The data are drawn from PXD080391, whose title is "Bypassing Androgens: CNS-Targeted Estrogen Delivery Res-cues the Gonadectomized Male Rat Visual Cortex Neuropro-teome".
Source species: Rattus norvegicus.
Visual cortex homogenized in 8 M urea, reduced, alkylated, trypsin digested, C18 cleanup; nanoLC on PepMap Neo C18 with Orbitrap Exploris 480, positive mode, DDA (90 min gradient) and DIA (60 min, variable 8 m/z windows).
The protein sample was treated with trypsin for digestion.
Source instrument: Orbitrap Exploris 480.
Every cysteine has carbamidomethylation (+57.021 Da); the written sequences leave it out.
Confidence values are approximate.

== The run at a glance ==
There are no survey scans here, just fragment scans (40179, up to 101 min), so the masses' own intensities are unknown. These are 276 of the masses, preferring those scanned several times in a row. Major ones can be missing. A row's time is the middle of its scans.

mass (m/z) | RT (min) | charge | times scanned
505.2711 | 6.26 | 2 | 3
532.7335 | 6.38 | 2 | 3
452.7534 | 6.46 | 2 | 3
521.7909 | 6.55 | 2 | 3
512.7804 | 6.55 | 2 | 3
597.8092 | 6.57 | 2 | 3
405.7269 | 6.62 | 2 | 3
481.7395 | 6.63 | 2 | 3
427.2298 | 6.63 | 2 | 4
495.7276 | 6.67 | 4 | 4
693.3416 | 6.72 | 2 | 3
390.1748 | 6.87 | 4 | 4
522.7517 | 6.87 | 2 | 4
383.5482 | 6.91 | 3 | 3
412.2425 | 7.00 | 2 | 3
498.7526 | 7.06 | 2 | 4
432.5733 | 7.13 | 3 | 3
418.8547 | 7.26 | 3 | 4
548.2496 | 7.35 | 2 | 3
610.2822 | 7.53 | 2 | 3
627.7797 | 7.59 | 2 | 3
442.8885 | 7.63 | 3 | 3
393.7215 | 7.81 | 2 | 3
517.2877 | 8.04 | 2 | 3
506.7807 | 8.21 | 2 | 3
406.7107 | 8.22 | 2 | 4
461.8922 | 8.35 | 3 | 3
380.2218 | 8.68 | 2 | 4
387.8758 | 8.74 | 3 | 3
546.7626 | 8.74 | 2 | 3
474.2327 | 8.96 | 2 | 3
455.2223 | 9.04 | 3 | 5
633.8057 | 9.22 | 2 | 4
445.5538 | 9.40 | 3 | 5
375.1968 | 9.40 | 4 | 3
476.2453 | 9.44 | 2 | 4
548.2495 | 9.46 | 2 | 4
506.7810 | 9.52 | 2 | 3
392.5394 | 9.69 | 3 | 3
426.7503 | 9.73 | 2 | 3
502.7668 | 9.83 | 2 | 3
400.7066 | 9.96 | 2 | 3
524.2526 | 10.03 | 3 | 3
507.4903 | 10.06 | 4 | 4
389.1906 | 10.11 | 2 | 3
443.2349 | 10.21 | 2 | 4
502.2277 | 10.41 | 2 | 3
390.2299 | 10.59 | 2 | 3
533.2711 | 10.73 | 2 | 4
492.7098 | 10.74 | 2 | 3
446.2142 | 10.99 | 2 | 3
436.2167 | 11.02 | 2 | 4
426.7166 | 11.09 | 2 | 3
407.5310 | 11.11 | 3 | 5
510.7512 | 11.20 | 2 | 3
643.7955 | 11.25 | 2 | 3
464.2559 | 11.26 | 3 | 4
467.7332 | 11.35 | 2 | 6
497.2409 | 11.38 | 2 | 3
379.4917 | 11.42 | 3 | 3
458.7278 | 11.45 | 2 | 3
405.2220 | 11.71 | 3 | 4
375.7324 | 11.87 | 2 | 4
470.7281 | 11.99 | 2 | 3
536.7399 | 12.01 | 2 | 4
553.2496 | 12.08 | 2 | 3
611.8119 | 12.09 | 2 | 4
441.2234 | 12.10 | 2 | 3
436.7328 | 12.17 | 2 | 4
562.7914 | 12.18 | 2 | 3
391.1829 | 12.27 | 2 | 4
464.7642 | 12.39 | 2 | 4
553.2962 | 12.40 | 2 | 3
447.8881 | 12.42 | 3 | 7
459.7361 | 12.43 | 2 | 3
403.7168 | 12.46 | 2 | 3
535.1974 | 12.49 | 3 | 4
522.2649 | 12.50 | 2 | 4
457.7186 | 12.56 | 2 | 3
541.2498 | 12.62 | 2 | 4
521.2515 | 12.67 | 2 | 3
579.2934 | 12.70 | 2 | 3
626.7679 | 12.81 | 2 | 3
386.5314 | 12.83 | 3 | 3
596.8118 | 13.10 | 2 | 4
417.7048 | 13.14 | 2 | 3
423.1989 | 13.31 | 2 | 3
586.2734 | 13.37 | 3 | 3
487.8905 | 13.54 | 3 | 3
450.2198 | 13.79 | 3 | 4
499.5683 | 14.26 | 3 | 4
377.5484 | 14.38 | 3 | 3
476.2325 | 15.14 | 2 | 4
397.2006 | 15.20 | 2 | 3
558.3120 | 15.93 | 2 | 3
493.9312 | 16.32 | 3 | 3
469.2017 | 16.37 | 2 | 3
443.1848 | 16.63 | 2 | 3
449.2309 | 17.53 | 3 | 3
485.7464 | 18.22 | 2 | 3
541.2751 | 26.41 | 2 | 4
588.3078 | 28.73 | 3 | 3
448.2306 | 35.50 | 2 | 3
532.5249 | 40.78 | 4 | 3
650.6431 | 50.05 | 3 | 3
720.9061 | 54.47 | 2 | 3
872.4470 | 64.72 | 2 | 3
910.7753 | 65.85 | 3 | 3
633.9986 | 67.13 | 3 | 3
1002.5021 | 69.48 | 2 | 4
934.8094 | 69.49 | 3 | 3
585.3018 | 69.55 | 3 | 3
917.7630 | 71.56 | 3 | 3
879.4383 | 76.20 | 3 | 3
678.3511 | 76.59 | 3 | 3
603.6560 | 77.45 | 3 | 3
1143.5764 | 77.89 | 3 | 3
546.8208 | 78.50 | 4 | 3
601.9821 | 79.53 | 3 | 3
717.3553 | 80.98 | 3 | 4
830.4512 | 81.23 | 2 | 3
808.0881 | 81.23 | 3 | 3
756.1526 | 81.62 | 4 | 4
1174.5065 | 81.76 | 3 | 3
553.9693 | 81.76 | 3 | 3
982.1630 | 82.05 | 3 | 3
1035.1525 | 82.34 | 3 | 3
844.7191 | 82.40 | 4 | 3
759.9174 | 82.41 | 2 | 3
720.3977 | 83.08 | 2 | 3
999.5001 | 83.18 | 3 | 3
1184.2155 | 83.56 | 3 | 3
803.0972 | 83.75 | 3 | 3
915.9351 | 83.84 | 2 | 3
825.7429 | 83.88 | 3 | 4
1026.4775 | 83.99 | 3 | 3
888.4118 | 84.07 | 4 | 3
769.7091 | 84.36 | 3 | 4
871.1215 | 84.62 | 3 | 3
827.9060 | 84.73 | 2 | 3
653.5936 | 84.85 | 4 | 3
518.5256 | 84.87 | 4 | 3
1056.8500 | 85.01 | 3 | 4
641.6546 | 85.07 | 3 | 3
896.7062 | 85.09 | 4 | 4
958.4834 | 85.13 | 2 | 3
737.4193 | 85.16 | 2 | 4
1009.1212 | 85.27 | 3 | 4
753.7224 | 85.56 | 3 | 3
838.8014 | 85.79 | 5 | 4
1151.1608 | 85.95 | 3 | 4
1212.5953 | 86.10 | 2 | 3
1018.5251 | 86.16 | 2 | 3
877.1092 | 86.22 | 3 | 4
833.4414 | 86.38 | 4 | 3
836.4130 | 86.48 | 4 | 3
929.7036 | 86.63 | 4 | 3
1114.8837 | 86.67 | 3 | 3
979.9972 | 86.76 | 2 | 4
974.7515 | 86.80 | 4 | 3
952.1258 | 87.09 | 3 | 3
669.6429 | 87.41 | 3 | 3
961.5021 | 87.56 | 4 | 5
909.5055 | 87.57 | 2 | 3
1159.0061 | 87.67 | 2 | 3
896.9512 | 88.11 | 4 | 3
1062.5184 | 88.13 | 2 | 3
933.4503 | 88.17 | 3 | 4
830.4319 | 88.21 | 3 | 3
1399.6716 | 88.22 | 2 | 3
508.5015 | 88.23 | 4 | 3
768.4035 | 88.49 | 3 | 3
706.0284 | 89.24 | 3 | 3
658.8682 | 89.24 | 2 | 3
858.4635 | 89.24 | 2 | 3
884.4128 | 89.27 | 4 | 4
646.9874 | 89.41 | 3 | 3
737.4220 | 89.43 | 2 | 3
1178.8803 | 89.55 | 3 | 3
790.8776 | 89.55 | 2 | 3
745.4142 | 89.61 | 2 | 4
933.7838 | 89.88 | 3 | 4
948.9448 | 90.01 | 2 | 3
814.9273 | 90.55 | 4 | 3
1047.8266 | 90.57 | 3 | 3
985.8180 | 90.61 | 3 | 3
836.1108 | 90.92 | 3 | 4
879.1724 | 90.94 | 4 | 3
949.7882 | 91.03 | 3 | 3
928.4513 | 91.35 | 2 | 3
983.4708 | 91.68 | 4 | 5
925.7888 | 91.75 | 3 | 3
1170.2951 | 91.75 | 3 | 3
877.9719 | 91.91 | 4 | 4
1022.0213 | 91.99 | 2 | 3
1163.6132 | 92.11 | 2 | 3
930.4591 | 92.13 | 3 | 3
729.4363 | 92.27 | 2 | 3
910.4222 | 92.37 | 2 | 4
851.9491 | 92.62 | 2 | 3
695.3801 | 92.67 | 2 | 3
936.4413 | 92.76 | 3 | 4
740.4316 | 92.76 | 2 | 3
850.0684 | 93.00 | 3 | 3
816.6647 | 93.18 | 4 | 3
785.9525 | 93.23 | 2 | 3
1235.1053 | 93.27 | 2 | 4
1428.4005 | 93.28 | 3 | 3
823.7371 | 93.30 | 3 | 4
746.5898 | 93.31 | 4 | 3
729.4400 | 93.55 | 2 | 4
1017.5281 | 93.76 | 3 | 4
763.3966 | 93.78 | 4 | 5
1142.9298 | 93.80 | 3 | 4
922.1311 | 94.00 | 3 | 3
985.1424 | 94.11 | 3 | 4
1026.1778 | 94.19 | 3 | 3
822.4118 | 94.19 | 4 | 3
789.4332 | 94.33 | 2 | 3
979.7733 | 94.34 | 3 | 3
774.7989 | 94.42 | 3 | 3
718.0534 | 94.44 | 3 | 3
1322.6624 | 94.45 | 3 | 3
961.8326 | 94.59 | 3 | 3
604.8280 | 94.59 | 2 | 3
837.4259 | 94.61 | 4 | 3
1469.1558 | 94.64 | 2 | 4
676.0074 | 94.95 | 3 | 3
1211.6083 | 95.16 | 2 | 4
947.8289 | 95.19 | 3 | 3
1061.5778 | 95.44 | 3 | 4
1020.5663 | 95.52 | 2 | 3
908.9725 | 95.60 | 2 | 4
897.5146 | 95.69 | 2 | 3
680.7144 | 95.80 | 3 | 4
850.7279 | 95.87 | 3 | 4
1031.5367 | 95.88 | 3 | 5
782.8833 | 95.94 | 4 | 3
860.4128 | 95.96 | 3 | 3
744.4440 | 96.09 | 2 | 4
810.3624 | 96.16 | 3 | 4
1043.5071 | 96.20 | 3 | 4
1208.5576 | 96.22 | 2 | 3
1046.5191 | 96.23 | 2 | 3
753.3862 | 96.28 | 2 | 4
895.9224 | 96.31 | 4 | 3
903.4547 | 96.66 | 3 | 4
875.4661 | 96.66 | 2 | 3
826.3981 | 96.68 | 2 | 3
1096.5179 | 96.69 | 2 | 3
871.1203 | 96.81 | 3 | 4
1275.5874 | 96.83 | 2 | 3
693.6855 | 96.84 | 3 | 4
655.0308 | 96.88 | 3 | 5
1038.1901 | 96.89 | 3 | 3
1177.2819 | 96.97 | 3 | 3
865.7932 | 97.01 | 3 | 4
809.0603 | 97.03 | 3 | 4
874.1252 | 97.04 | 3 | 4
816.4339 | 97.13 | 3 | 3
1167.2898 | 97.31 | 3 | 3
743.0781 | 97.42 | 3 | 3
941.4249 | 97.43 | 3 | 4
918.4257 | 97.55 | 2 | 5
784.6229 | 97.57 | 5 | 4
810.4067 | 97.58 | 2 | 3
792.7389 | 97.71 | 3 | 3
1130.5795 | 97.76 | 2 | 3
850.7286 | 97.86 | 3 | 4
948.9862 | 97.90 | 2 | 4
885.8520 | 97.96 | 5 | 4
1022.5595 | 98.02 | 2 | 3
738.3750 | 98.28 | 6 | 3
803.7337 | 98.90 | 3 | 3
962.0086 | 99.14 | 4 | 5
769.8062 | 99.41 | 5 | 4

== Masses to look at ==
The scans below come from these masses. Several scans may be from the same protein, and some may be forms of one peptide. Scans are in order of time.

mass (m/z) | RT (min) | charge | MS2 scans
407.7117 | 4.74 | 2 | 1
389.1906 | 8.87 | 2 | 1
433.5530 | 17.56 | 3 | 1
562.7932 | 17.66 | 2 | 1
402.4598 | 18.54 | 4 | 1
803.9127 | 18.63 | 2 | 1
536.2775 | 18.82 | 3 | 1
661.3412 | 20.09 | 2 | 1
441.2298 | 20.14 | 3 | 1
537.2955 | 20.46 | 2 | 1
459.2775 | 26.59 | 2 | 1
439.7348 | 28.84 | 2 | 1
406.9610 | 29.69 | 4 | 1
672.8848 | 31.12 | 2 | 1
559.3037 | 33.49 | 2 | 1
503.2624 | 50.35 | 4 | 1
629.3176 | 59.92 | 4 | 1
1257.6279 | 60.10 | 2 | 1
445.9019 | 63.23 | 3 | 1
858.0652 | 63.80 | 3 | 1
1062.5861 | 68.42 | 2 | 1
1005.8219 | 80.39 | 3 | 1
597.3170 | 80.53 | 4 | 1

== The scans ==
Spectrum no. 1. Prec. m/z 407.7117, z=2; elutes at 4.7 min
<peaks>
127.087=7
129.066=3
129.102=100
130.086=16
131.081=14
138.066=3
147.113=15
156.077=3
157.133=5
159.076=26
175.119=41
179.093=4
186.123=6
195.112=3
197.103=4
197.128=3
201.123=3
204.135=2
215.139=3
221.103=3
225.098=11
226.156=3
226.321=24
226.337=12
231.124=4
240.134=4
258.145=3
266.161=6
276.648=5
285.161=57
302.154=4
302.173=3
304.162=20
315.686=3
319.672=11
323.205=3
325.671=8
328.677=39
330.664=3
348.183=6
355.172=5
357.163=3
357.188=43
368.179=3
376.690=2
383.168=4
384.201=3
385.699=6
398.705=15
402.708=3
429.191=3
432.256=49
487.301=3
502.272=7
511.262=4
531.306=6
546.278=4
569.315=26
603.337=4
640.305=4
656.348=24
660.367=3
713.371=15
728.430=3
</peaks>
Candidate: TGSHKER
Estimated confidence: 0.99
From: Tubulin polymerization-promoting protein (Tppp, D3ZQL7) (or a close relative)
Labelled peaks: y1 = 175.119, y2 = 304.162, y3 = 432.256, y4 = 569.315, y4++ = 285.161, y5 = 656.348, y5++ = 328.677, y6 = 713.371, y6++ = 357.188, b2 = 159.076, b4 = 383.168, b5 = 511.262, b6 = 640.305, y4-NH3++ = 276.648, y5-H2O++ = 319.672, y6-H2O++ = 348.183, a2 = 131.081, a4 = 355.172, p-H2O++ = 398.705, int. SH-CO = 197.103, int. SH = 225.098, int. KE-H2O = 240.134, int. KE = 258.145, int. HK = 266.161

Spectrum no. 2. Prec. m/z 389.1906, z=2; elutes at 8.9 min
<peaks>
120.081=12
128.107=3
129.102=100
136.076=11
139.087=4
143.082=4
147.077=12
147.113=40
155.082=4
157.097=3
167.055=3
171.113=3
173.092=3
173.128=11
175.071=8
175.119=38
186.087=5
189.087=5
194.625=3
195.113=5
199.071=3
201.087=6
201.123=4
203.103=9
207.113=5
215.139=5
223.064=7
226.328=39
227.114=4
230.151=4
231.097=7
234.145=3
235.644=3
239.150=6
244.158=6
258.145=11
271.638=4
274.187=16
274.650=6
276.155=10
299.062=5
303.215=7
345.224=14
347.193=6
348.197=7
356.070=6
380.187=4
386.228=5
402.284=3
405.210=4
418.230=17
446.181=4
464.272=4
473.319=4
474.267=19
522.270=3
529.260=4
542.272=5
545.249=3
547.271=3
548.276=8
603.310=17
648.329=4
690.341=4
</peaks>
Candidate: SSEEAVR
Estimated confidence: 0.99
From: Tubulin polymerization-promoting protein (Tppp, D3ZQL7)
Labelled peaks: y1 = 175.119, y2 = 274.187, y3 = 345.224, y4 = 474.267, y5 = 603.310, y6 = 690.341, b2 = 175.071, a2 = 147.077, p-H2O++ = 380.187

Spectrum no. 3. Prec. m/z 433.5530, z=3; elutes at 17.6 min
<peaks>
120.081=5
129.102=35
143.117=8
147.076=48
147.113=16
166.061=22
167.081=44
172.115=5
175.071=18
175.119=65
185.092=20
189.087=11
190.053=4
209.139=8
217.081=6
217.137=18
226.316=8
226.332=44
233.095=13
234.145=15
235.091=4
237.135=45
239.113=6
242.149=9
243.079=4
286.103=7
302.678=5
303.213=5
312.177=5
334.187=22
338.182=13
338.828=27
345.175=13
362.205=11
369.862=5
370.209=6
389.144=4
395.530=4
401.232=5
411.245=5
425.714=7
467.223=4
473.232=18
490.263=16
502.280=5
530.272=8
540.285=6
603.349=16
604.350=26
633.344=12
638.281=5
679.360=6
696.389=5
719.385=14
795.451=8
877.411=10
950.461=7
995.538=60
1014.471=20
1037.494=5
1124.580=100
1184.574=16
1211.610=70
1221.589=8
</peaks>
Compared with scan 2, the neutral mass is about 521.27 Da heavier. Recurring here: scan 2's b2 and y1. Moved by the same mass: that scan's y2 to 795.451 (y6 here), y4 to 995.538 (y8 here), y5 to 1124.580 (y9 here), y6 to 1211.610 (y10 here).
Candidate: SSEEAVREVHR
Estimated confidence: 0.99
From: Tubulin polymerization-promoting protein (Tppp, D3ZQL7)
Labelled peaks: y1 = 175.119, y2 = 312.177, y3 = 411.245, y4 = 540.285, y5 = 696.389, y6 = 795.451, y8 = 995.538, y9 = 1124.580, y10 = 1211.610, b2 = 175.071, y5-NH3 = 679.360, b3-H2O = 286.103, a2 = 147.076

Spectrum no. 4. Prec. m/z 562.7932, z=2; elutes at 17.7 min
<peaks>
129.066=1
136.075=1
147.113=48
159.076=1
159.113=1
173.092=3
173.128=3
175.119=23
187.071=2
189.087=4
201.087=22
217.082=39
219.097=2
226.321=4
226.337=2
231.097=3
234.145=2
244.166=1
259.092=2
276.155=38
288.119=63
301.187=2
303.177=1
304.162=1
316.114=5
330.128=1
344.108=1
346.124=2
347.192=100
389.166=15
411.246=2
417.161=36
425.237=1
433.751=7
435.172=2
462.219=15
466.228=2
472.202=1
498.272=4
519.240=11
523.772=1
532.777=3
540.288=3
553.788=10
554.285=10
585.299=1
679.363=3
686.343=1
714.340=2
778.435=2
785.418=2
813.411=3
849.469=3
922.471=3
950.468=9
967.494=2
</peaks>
Compared with scan 3, the neutral mass is about 174.07 Da lighter. Recurring here: scan 3's y1, y3 and y4.
Candidate: EEAVREVHR
Estimated confidence: 0.99
From: Tubulin polymerization-promoting protein (Tppp, D3ZQL7)
Labelled peaks: y1 = 175.119, y3 = 411.246, y4 = 540.288, y7++ = 433.751, y8++ = 498.272, b2 = 259.092, b3 = 330.128, b5 = 585.299, b6 = 714.340, b7 = 813.411, b8 = 950.468, y5-NH3 = 679.363, y6-NH3 = 778.435, y7-NH3 = 849.469, y7-NH3++ = 425.237, a2 = 231.097, a6 = 686.343, a7 = 785.418, a8 = 922.471, p-H2O++ = 553.788, p-NH3++ = 554.285

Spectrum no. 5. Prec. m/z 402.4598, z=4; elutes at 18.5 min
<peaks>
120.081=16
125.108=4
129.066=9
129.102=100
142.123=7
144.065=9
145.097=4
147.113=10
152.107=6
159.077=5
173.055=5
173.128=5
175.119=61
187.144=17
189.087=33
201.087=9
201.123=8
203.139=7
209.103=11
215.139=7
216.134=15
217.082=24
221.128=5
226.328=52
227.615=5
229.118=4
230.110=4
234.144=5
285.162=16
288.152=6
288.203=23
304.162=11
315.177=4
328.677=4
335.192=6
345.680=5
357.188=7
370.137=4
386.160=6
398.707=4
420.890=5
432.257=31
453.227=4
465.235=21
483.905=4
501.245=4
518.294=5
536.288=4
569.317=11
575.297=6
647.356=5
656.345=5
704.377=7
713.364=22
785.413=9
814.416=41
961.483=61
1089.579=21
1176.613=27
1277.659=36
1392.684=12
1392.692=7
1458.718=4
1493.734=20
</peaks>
Compared with scan 1, the neutral mass is about 792.40 Da heavier. Shared peaks include scan 1's y2, y3, y4, y4++, y5, y5++, y6 and y6++.
Candidate: LTDTSKFTGSHKER
Estimated confidence: 0.99
From: Tubulin polymerization-promoting protein (Tppp, D3ZQL7)
Labelled peaks: y1 = 175.119, y2 = 304.162, y3 = 432.257, y4 = 569.317, y4++ = 285.162, y5 = 656.345, y5++ = 328.677, y6 = 713.364, y6++ = 357.188, y7 = 814.416, y8 = 961.483, y9 = 1089.579, y10 = 1176.613, y11 = 1277.659, y12 = 1392.684, y13 = 1493.734, b2 = 215.139, y7-H2O++ = 398.707, y9-H2O++ = 536.288, a2 = 187.144, int. TG = 159.077, int. TS = 189.087, int. SK = 216.134, int. TD = 217.082, imm F = 120.081

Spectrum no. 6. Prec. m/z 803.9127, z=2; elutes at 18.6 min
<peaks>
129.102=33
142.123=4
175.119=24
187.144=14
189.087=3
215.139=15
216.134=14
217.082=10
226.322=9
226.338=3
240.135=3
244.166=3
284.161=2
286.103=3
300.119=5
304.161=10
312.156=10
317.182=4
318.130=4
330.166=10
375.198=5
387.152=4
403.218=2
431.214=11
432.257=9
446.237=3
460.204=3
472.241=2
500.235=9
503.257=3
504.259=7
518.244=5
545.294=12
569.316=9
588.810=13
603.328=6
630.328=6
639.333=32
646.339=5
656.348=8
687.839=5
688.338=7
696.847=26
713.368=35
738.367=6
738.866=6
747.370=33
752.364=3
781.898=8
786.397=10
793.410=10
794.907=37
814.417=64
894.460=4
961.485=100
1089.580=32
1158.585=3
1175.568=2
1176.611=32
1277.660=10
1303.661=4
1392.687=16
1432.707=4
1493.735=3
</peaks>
Same neutral mass as scan 5, at another charge and at about the same time. Recurring here: that scan's y6, y7, y8, y9, y10, y11, y12 and y13.
Candidate: LTDTSKFTGSHKER
Estimated confidence: 0.99
From: Tubulin polymerization-promoting protein (Tppp, D3ZQL7)
Labelled peaks: y1 = 175.119, y2 = 304.161, y3 = 432.257, y4 = 569.316, y5 = 656.348, y6 = 713.368, y7 = 814.417, y8 = 961.485, y9 = 1089.580, y9++ = 545.294, y10 = 1176.611, y10++ = 588.810, y11 = 1277.660, y11++ = 639.333, y12 = 1392.687, y12++ = 696.847, y13 = 1493.735, y13++ = 747.370, b2 = 215.139, b3 = 330.166, b4 = 431.214, b5 = 518.244, b6 = 646.339, b7 = 793.410, b8 = 894.460, b11 = 1175.568, b12 = 1303.661, b13 = 1432.707, y8-H2O++ = 472.241, y11-H2O++ = 630.328, y12-H2O++ = 687.839, y12-NH3++ = 688.338, y13-H2O++ = 738.367, b3-H2O = 312.156, b5-H2O = 500.235, a2 = 187.144, a4 = 403.218, p-H2O++ = 794.907, int. TS = 189.087, int. SK = 216.134, int. TD = 217.082, int. TDT-H2O = 300.119, int. TSK = 317.182, int. TDT = 318.130, y13-H2O++ isotope = 738.866

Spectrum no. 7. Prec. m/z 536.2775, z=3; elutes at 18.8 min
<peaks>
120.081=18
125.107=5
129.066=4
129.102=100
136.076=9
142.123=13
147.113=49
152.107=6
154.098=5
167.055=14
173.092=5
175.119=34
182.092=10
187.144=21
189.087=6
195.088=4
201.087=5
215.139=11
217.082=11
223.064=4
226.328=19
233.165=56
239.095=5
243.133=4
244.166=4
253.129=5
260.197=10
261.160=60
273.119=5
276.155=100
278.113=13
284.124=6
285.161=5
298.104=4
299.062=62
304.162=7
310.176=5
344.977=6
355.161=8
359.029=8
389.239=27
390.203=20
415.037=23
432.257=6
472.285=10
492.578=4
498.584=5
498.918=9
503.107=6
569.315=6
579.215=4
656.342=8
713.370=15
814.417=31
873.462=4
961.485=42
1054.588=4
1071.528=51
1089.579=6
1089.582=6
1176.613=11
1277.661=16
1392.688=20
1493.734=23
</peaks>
The same neutral mass as scan 6, at another charge and at about the same time. Recurring here: that scan's y6, y7, y8, y9, y10, y11, y12 and y13.
Candidate: LTDTSKFTGSHKER
Estimated confidence: 0.99
From: Tubulin polymerization-promoting protein (Tppp, D3ZQL7)
Labelled peaks: y1 = 175.119, y2 = 304.162, y3 = 432.257, y4 = 569.315, y4++ = 285.161, y5 = 656.342, y6 = 713.370, y7 = 814.417, y8 = 961.485, y9 = 1089.579, y10 = 1176.613, y11 = 1277.661, y12 = 1392.688, y13 = 1493.734, y13+++ = 498.584, b2 = 215.139, y4-H2O++ = 276.155, a2 = 187.144, imm F = 120.081, y13+++ isotope = 498.918

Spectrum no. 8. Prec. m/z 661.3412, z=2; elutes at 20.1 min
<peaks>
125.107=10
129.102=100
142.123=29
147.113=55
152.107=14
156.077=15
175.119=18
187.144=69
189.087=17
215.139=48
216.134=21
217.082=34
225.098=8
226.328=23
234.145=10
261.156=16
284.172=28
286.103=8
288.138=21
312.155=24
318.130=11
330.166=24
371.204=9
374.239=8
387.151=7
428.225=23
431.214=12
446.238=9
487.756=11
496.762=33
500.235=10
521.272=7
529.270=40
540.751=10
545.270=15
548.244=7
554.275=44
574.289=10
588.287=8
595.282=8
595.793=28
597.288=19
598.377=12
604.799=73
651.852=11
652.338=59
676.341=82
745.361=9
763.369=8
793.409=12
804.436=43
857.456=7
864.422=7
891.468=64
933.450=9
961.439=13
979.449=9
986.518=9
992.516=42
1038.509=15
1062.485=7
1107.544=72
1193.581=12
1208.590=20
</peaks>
Relative to scan 5, the neutral mass is about 285.14 Da lighter. Recurring here: scan 5's b2. Moved by the same mass: scan 5's y3 to 147.113 (y1 here), y4 to 284.172 (y2 here), y5 to 371.204 (y3 here), y6 to 428.225 (y4 here), y7 to 529.270 (y5 here).
Candidate: LTDTSKFTGSHK
Estimated confidence: 0.99
From: Tubulin polymerization-promoting protein (Tppp, D3ZQL7)
Labelled peaks: y1 = 147.113, y2 = 284.172, y3 = 371.204, y4 = 428.225, y5 = 529.270, y6 = 676.341, y7 = 804.436, y8 = 891.468, y8++ = 446.238, y9 = 992.516, y9++ = 496.762, y10 = 1107.544, y10++ = 554.275, y11 = 1208.590, y11++ = 604.799, b2 = 215.139, b3 = 330.166, b4 = 431.214, b7 = 793.409, b10 = 1038.509, b11++ = 588.287, y1-H2O = 129.102, y9-H2O++ = 487.756, y10-H2O++ = 545.270, y11-H2O++ = 595.793, b3-H2O = 312.155, b5-H2O = 500.235, a2 = 187.144, p-H2O++ = 652.338, int. TS = 189.087, int. SK = 216.134, int. TD = 217.082, int. SH = 225.098, int. TDT = 318.130

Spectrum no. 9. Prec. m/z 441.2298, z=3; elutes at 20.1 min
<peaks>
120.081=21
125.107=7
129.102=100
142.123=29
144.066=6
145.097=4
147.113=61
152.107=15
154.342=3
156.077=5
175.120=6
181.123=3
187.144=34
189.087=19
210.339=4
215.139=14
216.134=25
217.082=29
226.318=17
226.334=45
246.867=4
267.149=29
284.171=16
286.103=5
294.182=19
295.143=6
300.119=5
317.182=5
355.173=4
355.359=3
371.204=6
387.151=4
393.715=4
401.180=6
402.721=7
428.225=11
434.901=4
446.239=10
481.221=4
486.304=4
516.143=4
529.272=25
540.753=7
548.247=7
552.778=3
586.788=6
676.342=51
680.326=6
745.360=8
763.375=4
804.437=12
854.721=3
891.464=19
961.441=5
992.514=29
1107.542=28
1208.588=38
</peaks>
Same neutral mass as scan 8, in a different charge state and at about the same time. Shared peaks include scan 8's y5, y6, y7, y8, y8++, y9, y10 and y11.
Candidate: LTDTSKFTGSHK
Estimated confidence: 0.99
From: Tubulin polymerization-promoting protein (Tppp, D3ZQL7)
Labelled peaks: y1 = 147.113, y2 = 284.171, y3 = 371.204, y4 = 428.225, y5 = 529.272, y6 = 676.342, y7 = 804.437, y7++ = 402.721, y8 = 891.464, y8++ = 446.239, y9 = 992.514, y10 = 1107.542, y11 = 1208.588, b2 = 215.139, y1-H2O = 129.102, y7-H2O++ = 393.715, a2 = 187.144, int. TS = 189.087, int. SK = 216.134, int. TD = 217.082, int. TSK = 317.182, imm F = 120.081

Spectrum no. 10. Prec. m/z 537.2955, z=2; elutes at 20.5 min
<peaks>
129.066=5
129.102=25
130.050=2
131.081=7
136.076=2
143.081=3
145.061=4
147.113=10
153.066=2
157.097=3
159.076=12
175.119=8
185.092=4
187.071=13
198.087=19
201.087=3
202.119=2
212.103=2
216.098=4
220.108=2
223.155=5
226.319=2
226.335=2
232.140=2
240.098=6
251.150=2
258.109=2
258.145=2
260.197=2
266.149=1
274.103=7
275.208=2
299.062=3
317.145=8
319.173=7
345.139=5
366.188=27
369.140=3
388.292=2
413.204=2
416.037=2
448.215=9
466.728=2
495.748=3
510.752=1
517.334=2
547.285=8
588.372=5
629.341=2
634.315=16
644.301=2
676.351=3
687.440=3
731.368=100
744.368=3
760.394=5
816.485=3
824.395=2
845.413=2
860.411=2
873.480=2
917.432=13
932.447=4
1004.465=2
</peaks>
Candidate: EQEVAELKK
Estimated confidence: 0.90
From: Myosin-10 (Myh10, Q9JLT0)
Labelled peaks: y1 = 147.113, y2 = 275.208, y3 = 388.292, y4 = 517.334, y5 = 588.372, y6 = 687.440, y7 = 816.485, b2 = 258.109, y1-H2O = 129.102, b2-H2O = 240.098, b3-H2O = 369.140
Probably co-isolated: ASGEPSVESGR (2+), giving b2 = 159.076, y1 = 175.119, b3 = 216.098, y2 = 232.140, y3 = 319.173, b4 = 345.139, y4 = 448.215, y5 = 547.285, y6 = 634.315, y7 = 731.368, y8 = 860.411, y9 = 917.432, y10 = 1004.465

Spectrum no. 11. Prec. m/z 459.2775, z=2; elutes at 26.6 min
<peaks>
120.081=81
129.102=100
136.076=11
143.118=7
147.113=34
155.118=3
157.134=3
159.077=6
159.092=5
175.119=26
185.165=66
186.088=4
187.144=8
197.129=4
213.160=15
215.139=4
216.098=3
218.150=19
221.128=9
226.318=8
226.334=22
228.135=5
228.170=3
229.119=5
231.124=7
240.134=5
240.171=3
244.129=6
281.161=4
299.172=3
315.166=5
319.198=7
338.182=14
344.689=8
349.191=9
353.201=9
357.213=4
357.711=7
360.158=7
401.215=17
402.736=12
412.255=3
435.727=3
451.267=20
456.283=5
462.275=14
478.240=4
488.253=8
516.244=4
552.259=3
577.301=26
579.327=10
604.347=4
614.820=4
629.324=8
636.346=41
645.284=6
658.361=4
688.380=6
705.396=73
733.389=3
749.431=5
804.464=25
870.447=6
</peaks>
Candidate: IVKDLMAK
Estimated confidence: 0.99
From: Phosphoglycerate kinase 1 (Pgk1, P16617)
Labelled peaks: y1 = 147.113, y2 = 218.150, y3 = 349.191, y4 = 462.275, y5 = 577.301, y6 = 705.396, y6++ = 353.201, y7 = 804.464, y7++ = 402.736, b2 = 213.160, b4 = 456.283, y1-H2O = 129.102, y6-NH3++ = 344.689, a2 = 185.165, int. KDL = 357.213, int. DLM = 360.158, int. KDLM = 488.253
Probably co-isolated: KKNEELGQLYR (3+), giving y1 = 175.119, y2 = 338.182, y3 = 451.267, y4 = 579.327, b5 = 629.324, y5 = 636.346, y6 = 749.431

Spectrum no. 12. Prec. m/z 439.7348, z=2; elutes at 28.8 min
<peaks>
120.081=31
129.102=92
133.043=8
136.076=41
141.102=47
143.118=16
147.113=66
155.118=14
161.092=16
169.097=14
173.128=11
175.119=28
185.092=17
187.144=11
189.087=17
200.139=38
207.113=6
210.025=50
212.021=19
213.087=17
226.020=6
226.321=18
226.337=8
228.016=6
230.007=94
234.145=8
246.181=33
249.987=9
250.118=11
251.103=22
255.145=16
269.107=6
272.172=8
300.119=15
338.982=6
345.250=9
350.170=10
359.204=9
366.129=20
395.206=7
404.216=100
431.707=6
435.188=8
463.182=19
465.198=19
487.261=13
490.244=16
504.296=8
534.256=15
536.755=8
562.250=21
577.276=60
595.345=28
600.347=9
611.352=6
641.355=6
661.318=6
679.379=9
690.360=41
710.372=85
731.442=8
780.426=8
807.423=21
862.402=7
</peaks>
Candidate: APDSYVVK
Estimated confidence: 0.99
From: ATP-dependent RNA helicase DDX1 (Ddx1, Q641Y8)
Labelled peaks: y1 = 147.113, y2 = 246.181, y3 = 345.250, y5 = 595.345, y6 = 710.372, y7 = 807.423, y7++ = 404.216, b2 = 169.097, y1-H2O = 129.102, a2 = 141.102, int. PDS = 300.119, int. SYV = 350.170, int. DSY = 366.129, int. PDSY = 463.182, int. DSYV = 465.198, int. PDSYV = 562.250, int. PDSYVV = 661.318, imm Y = 136.076
Probably co-isolated: STLSMSPR (2+), giving y1 = 175.119, b2 = 189.087, y2 = 272.172, y3 = 359.204, y4 = 490.244, y5 = 577.276, y6 = 690.360

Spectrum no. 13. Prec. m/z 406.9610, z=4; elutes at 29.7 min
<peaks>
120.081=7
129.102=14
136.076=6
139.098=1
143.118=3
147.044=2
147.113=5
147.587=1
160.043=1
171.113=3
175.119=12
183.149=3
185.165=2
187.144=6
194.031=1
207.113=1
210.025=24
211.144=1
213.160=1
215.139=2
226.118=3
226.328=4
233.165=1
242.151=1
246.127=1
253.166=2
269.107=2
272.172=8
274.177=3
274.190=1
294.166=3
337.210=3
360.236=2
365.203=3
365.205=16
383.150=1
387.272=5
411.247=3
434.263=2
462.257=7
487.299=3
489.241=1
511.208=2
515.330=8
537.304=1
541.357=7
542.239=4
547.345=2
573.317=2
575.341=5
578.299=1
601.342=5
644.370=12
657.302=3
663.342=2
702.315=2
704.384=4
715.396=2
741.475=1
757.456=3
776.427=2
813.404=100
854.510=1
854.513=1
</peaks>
Candidate: MHNQIPQITSDGKR
Estimated confidence: 0.90
From: ATP-dependent RNA helicase DDX1 (Ddx1, Q641Y8)
Labelled peaks: y1 = 175.119, y3 = 360.236, y6 = 663.342, y7 = 776.427, b2 = 269.107, b3 = 383.150, b4 = 511.208
Probably co-isolated: RHAPLEQLVR (3+), giving y2 = 274.190, b2 = 294.166, b3 = 365.205, y3 = 387.272, b4 = 462.257, y4 = 515.330, b5 = 575.341, y5 = 644.370, b6 = 704.384, y6 = 757.456, y7 = 854.510

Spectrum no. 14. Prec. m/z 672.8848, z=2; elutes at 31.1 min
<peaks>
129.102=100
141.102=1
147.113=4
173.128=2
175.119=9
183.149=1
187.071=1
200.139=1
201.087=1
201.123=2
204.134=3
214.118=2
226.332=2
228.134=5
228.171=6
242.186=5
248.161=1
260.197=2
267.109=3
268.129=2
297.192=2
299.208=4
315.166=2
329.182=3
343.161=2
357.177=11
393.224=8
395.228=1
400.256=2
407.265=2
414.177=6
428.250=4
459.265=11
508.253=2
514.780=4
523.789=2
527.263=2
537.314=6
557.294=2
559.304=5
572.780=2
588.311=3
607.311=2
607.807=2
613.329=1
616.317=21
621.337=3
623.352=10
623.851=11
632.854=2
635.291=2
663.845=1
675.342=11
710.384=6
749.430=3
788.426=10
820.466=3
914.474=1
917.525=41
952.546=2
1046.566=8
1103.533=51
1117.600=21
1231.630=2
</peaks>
Candidate: VKAEPAKIDAFR
Estimated confidence: 0.99
From: Phosphoglycerate kinase 1 (Pgk1, P16617)
Labelled peaks: y1 = 175.119, y3 = 393.224, y4 = 508.253, y5 = 621.337, y6 = 749.430, y7 = 820.466, y8 = 917.525, y8++ = 459.265, y9 = 1046.566, y9++ = 523.789, y10 = 1117.600, y10++ = 559.304, y11++ = 623.352, b2 = 228.171, b3 = 299.208, b4 = 428.250, b9 = 952.546, y9-H2O++ = 514.780, a4 = 400.256, int. PAK = 297.192, int. KAE = 329.182, y11++ isotope = 623.851
Probably co-isolated: IKGEELSEANVR (2+), giving b2 = 242.186, b5 = 557.294, y5 = 588.311, y6 = 675.342, y7 = 788.426, y10 = 1103.533, y11 = 1231.630

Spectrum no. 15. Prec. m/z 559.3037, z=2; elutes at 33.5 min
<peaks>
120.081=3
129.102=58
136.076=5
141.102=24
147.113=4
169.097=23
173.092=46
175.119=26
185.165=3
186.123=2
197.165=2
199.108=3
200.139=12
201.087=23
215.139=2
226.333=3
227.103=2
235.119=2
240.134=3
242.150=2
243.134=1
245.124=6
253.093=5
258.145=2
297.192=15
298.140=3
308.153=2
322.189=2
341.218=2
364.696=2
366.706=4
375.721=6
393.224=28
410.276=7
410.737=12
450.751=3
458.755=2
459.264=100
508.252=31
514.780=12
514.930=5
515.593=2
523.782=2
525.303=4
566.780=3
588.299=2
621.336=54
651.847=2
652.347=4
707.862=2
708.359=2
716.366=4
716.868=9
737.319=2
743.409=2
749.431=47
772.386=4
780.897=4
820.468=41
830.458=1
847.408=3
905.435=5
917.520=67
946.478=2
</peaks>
Against scan 14, this peptide measures about 227.16 Da lighter. The peaks in common include that scan's y3, y4, y5, y6, y7, y8, y8++ and y9++. Moved by the same mass: that scan's b4 to 201.087 (b2 here).
Candidate: AEPAKIDAFR
Estimated confidence: 0.99
From: Phosphoglycerate kinase 1 (Pgk1, P16617)
Labelled peaks: y1 = 175.119, y2 = 322.189, y3 = 393.224, y4 = 508.252, y5 = 621.336, y6 = 749.431, y7 = 820.468, y7++ = 410.737, y8 = 917.520, y8++ = 459.264, y9++ = 523.782, b2 = 201.087, b3 = 298.140, y6-NH3++ = 366.706, y8-NH3++ = 450.751, y9-H2O++ = 514.780, b5-H2O++ = 240.134, b7-NH3 = 708.359, a2 = 173.092, int. PA-CO = 141.102, int. PA = 169.097, int. EP-CO = 199.108, int. AK = 200.139, int. EP = 227.103, int. PAK = 297.192, int. PAKI = 410.276, int. PAKID = 525.303, imm F = 120.081

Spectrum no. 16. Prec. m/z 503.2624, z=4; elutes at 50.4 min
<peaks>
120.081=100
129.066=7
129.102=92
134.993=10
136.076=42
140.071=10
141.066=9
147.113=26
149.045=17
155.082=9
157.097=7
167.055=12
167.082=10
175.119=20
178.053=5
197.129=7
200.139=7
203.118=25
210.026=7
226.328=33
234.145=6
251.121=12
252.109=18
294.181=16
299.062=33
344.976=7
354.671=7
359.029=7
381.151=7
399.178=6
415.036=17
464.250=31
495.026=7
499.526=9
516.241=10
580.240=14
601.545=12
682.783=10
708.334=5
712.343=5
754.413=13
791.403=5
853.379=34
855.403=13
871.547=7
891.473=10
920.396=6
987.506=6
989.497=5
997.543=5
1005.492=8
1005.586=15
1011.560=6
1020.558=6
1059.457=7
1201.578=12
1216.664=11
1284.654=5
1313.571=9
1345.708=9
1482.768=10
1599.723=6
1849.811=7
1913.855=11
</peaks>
Candidate: GKAGRVDLVDESGYVPGYK
Estimated confidence: 0.60
Competing matches: none of these, 0.40
From: Tubulin polymerization-promoting protein (Tppp, D3ZQL7), if the peptide is right
Labelled peaks: y1 = 147.113, y4 = 464.250, b10 = 1011.560, b13 = 1284.654, y1-H2O = 129.102, y13-H2O++ = 712.343, b3-H2O++ = 120.081, imm Y = 136.076

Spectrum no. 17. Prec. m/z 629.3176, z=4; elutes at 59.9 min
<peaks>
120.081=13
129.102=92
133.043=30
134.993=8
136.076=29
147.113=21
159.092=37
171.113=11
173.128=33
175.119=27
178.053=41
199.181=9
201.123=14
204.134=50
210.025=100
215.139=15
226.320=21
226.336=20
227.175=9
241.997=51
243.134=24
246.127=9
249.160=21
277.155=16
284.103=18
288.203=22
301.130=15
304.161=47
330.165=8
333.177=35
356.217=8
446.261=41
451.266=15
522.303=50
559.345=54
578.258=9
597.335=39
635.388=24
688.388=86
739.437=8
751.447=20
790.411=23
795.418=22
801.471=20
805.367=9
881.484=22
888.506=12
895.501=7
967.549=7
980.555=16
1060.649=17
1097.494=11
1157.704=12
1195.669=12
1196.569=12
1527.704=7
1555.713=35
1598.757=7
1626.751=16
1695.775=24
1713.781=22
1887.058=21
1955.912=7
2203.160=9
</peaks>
Candidate: WNTEDKVSHVSTGGGASLELLEGK
Estimated confidence: 0.99
From: Phosphoglycerate kinase 1 (Pgk1, P16617)
Labelled peaks: y1 = 147.113, y2 = 204.134, y3 = 333.177, y4 = 446.261, y5 = 559.345, y6 = 688.388, y7 = 801.471, y8 = 888.506, b2 = 301.130, b9 = 1097.494, b10 = 1196.569, b15 = 1555.713, b16 = 1626.751, b17 = 1713.781, b19 = 1955.912, y1-H2O = 129.102, b2-NH3 = 284.103, b16-NH3++ = 805.367, b17-H2O = 1695.775, a16 = 1598.757, int. SLE = 330.165, int. LEL = 356.217, imm W = 159.092
Probably co-isolated: NSKPIHTTILNPHVHVIGEDAACIAYIR (5+), giving y1 = 175.119, y2 = 288.203, y3 = 451.266, y4 = 522.303, y5 = 635.388, y6 = 795.418, b20 = 2203.160

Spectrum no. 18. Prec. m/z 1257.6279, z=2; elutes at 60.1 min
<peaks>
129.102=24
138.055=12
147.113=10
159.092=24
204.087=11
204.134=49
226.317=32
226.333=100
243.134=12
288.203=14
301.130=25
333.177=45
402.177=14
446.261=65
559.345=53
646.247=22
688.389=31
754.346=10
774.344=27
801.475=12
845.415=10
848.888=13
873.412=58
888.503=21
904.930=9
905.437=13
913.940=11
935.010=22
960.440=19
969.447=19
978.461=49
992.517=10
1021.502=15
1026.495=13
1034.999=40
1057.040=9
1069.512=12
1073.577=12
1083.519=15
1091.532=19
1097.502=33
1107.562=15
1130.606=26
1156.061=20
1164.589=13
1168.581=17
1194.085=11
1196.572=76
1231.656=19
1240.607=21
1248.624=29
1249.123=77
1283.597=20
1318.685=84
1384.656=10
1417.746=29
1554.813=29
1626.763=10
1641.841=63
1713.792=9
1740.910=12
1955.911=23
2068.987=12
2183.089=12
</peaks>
The same neutral mass as scan 17, in a different charge state and at about the same time. Recurring here: that scan's y1, y2, y3, y4, y5, y6, y7 and y8.
Candidate: WNTEDKVSHVSTGGGASLELLEGK
Estimated confidence: 0.99
From: Phosphoglycerate kinase 1 (Pgk1, P16617)
Labelled peaks: y1 = 147.113, y2 = 204.134, y3 = 333.177, y4 = 446.261, y5 = 559.345, y6 = 688.389, y7 = 801.475, y8 = 888.503, y11 = 1073.577, y12 = 1130.606, y13 = 1231.656, y14 = 1318.685, y15 = 1417.746, y16 = 1554.813, y17 = 1641.841, y18 = 1740.910, y19++ = 935.010, y20++ = 992.517, y21++ = 1057.040, y22++ = 1107.562, y23++ = 1164.589, b2 = 301.130, b3 = 402.177, b5 = 646.247, b6 = 774.344, b7 = 873.412, b8 = 960.440, b9 = 1097.502, b10 = 1196.572, b11 = 1283.597, b12 = 1384.656, b16 = 1626.763, b17 = 1713.792, b18++ = 913.940, b19 = 1955.911, b19++ = 978.461, b20 = 2068.987, b20++ = 1034.999, b21++ = 1091.532, b22++ = 1156.061, y1-H2O = 129.102, b17-NH3++ = 848.888, b18-H2O++ = 904.930, b19-H2O++ = 969.447, b20-NH3++ = 1026.495, a7 = 845.415, a9 = 1069.512, a10 = 1168.581, p-H2O++ = 1248.624, p-NH3++ = 1249.123, int. LE = 243.134, imm W = 159.092, b18-H2O++ isotope = 905.437

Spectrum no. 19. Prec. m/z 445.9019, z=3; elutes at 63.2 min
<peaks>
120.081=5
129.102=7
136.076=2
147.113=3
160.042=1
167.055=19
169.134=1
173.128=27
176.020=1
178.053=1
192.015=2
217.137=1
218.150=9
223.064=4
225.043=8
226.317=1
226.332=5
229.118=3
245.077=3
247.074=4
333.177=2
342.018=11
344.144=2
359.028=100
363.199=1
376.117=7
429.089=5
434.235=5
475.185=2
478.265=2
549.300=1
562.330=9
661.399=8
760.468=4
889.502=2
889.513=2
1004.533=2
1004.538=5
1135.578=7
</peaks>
Candidate: SLMDEVVKATSR
Estimated confidence: 0.99
From: Phosphoglycerate kinase 1 (Pgk1, P16617)
Labelled peaks: y3 = 363.199, y4 = 434.235, y5 = 562.330, y6 = 661.399, y7 = 760.468, y8 = 889.513, y9 = 1004.538, y10 = 1135.578, a2 = 173.128, int. DEV = 344.144, int. MDE = 376.117, int. MDEV = 475.185

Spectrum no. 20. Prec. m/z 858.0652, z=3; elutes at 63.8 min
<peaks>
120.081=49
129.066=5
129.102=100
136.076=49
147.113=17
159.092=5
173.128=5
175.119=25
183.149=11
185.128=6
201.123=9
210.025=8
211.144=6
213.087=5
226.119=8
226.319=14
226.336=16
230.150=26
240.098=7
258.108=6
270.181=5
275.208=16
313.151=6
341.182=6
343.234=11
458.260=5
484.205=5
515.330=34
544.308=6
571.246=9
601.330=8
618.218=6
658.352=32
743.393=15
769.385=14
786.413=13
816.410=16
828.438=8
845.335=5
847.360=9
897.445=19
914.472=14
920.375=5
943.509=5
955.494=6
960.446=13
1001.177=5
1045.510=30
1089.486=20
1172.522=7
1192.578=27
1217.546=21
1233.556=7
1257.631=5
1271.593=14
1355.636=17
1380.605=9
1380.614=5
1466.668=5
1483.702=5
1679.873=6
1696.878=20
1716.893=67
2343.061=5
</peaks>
Candidate: TKIDCDNLEQYFMQQGGGPDKK
Estimated confidence: 0.99
From: ATP-dependent RNA helicase DDX1 (Ddx1, Q641Y8)
Labelled peaks: y1 = 147.113, y2 = 275.208, y5 = 544.308, y6 = 601.330, y7 = 658.352, y8 = 786.413, y9 = 914.472, y10 = 1045.510, y11 = 1192.578, y12 = 1355.636, y13 = 1483.702, b2 = 230.150, b3 = 343.234, b4 = 458.260, b7 = 847.360, b8 = 960.446, b9 = 1089.486, b10 = 1217.546, b11 = 1380.614, y1-H2O = 129.102, y8-NH3 = 769.385, y9-NH3 = 897.445, y13-NH3 = 1466.668, int. PD = 213.087, int. EQ-H2O = 240.098, int. EQ = 258.108, int. PDK = 341.182, imm F = 120.081, imm Y = 136.076

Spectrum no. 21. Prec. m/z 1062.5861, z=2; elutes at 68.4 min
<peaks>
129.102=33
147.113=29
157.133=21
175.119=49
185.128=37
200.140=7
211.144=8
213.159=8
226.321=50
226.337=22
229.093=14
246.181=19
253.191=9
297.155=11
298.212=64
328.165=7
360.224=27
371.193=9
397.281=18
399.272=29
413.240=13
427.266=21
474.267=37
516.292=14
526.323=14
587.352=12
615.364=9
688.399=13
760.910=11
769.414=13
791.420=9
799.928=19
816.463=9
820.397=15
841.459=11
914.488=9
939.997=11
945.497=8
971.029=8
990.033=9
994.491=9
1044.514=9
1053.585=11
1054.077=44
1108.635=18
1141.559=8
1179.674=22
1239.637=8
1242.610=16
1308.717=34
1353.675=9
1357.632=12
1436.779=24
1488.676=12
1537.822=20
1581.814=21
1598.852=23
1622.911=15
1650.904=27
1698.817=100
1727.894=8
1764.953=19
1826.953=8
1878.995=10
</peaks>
Candidate: ALIVEPSRELAEQTLNNVK
Estimated confidence: 0.99
From: ATP-dependent RNA helicase DDX1 (Ddx1, Q641Y8)
Labelled peaks: y1 = 147.113, y2 = 246.181, y3 = 360.224, y4 = 474.267, y5 = 587.352, y6 = 688.399, y7 = 816.463, y8 = 945.497, y14 = 1598.852, y14++ = 799.928, y15 = 1727.894, y16 = 1826.953, b2 = 185.128, b3 = 298.212, b4 = 397.281, b5 = 526.323, b10 = 1108.635, b11 = 1179.674, b12 = 1308.717, b13 = 1436.779, b14 = 1537.822, b14++ = 769.414, b15 = 1650.904, b16 = 1764.953, b17 = 1878.995, b17++ = 939.997, y1-H2O = 129.102, y14-NH3 = 1581.814, y14-NH3++ = 791.420, a2 = 157.133, a15 = 1622.911, p-H2O++ = 1053.585, p-NH3++ = 1054.077, int. IV = 213.159, int. NN = 229.093
Probably co-isolated: KANIPIMDTGENPEVPFPR (2+), giving y1 = 175.119, b2 = 200.140, b4 = 427.266, y4 = 516.292, y5 = 615.364, y7 = 841.459, y10 = 1141.559, y11 = 1242.610, y12 = 1357.632, y13 = 1488.676, y15 = 1698.817

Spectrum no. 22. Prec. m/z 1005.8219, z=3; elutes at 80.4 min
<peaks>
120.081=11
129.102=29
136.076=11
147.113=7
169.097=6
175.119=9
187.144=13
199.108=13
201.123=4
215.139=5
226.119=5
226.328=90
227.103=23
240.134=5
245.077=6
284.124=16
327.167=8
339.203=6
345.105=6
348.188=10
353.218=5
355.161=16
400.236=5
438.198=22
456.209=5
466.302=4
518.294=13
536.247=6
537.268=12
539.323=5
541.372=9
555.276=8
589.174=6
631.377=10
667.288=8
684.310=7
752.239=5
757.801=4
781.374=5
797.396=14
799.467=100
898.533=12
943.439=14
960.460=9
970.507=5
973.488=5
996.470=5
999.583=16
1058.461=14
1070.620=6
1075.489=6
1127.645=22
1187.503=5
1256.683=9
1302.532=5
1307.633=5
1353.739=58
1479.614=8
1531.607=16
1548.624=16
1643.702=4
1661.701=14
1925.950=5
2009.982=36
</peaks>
Candidate: QSLSHMLYDEDNDLPEGATVPALGLSNK picked at isotope +1
Estimated confidence: 0.99
From: Elongator complex protein 2 (Elp2, Q496Z0)
Labelled peaks: y1 = 147.113, y3 = 348.188, y5 = 518.294, y6 = 631.377, y8 = 799.467, y8++ = 400.236, y9 = 898.533, y10 = 999.583, y11 = 1070.620, y12 = 1127.645, y13 = 1256.683, y14 = 1353.739, b6 = 684.310, b7 = 797.396, b8 = 960.460, b9 = 1075.489, b13 = 1548.624, b14 = 1661.701, y1-H2O = 129.102, b5-NH3 = 536.247, b6-NH3 = 667.288, b8-NH3 = 943.439, b9-NH3 = 1058.461, b10-NH3 = 1187.503, b11-NH3 = 1302.532, b13-NH3 = 1531.607, b14-H2O = 1643.702, int. PA = 169.097, int. PE-CO = 199.108, int. SL = 201.123, int. PE = 227.103, int. DE = 245.077, int. PEG = 284.124, int. PALG = 339.203, int. DND = 345.105, int. PEGA = 355.161, int. PEGAT = 456.209, int. PALGLS = 539.323, int. PEGATV = 555.276, imm Y = 136.076

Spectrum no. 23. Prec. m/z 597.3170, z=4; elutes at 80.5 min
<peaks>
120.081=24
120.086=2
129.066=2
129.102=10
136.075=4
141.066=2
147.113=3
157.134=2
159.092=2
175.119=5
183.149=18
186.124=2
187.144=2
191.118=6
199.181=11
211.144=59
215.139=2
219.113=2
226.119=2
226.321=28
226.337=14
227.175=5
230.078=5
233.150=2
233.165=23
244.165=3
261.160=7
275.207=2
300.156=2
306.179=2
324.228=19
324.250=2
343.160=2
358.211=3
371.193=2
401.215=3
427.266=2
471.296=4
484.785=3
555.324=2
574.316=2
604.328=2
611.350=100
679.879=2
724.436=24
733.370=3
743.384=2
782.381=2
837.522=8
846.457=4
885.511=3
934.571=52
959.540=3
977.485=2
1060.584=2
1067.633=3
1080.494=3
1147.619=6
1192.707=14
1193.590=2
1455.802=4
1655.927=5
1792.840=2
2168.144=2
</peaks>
Candidate: ANKLQNELDNVSTLLEEAEKK
Estimated confidence: 0.90
From: Myosin-10 (Myh10, Q9JLT0)
Labelled peaks: y1 = 147.113, y2 = 275.207, y5 = 604.328, y6 = 733.370, y7 = 846.457, y8 = 959.540, y9 = 1060.584, y10 = 1147.619, y10++ = 574.316, b4 = 427.266, b5 = 555.324, y1-H2O = 129.102
Probably co-isolated: FIPLIPIPER (2+), giving y1 = 175.119, b2 = 261.160, b3 = 358.211, y3 = 401.215, b4 = 471.296, y5 = 611.350, y6 = 724.436, y7 = 837.522, y8 = 934.571

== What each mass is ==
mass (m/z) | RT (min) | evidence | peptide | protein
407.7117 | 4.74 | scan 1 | TGSHKER | Tppp (or a close relative)
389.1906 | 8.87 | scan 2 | SSEEAVR | Tppp
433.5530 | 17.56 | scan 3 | SSEEAVREVHR | Tppp
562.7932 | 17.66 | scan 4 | EEAVREVHR | Tppp
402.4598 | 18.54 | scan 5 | LTDTSKFTGSHKER | Tppp
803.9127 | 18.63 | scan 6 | LTDTSKFTGSHKER | Tppp
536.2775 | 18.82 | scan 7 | LTDTSKFTGSHKER | Tppp
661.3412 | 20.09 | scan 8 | LTDTSKFTGSHK | Tppp
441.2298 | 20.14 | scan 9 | LTDTSKFTGSHK | Tppp
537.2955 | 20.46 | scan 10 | EQEVAELKK | Myh10
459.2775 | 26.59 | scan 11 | IVKDLMAK | Pgk1
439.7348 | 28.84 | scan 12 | APDSYVVK | Ddx1
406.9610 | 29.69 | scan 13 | MHNQIPQITSDGKR | Ddx1
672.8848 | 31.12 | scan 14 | VKAEPAKIDAFR | Pgk1
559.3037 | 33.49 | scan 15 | AEPAKIDAFR | Pgk1
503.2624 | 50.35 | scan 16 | GKAGRVDLVDESGYVPGYK (uncertain) | Tppp, if the peptide is right
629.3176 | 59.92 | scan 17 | WNTEDKVSHVSTGGGASLELLEGK | Pgk1
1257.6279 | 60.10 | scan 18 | WNTEDKVSHVSTGGGASLELLEGK | Pgk1
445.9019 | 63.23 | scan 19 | SLMDEVVKATSR | Pgk1
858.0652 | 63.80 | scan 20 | TKIDCDNLEQYFMQQGGGPDKK | Ddx1
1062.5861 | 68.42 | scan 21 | ALIVEPSRELAEQTLNNVK | Ddx1
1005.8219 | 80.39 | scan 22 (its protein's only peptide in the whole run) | QSLSHMLYDEDNDLPEGATVPALGLSNK picked at isotope +1 | Elp2 (rests on one peptide)
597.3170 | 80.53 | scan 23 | ANKLQNELDNVSTLLEEAEKK | Myh10

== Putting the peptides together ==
- Scans 1, 2, 3, 4, 5, 6, 7, 8 and 9: 6 peptides of Tubulin polymerization-promoting protein (Tppp, D3ZQL7). These scans cover residues 131-141 and 165-178 of its 218 residues. 1 of the peptides could also come from a close relative. Scan 16 may belong here too.
- Scans 10 and 23: 2 peptides of Myosin-10 (Myh10, Q9JLT0). These scans cover residues 1173-1181 and 1282-1302 of its 1976 residues.
- Scans 11, 14, 15, 17, 18 and 19: 5 peptides of Phosphoglycerate kinase 1 (Pgk1, P16617). These scans cover residues 140-151, 265-272, 354-365 and 383-406 of its 417 residues.
- Scans 12, 13, 20 and 21: 4 peptides of ATP-dependent RNA helicase DDX1 (Ddx1, Q641Y8). These scans cover residues 261-268, 289-307, 387-400 and 515-536 of its 740 residues.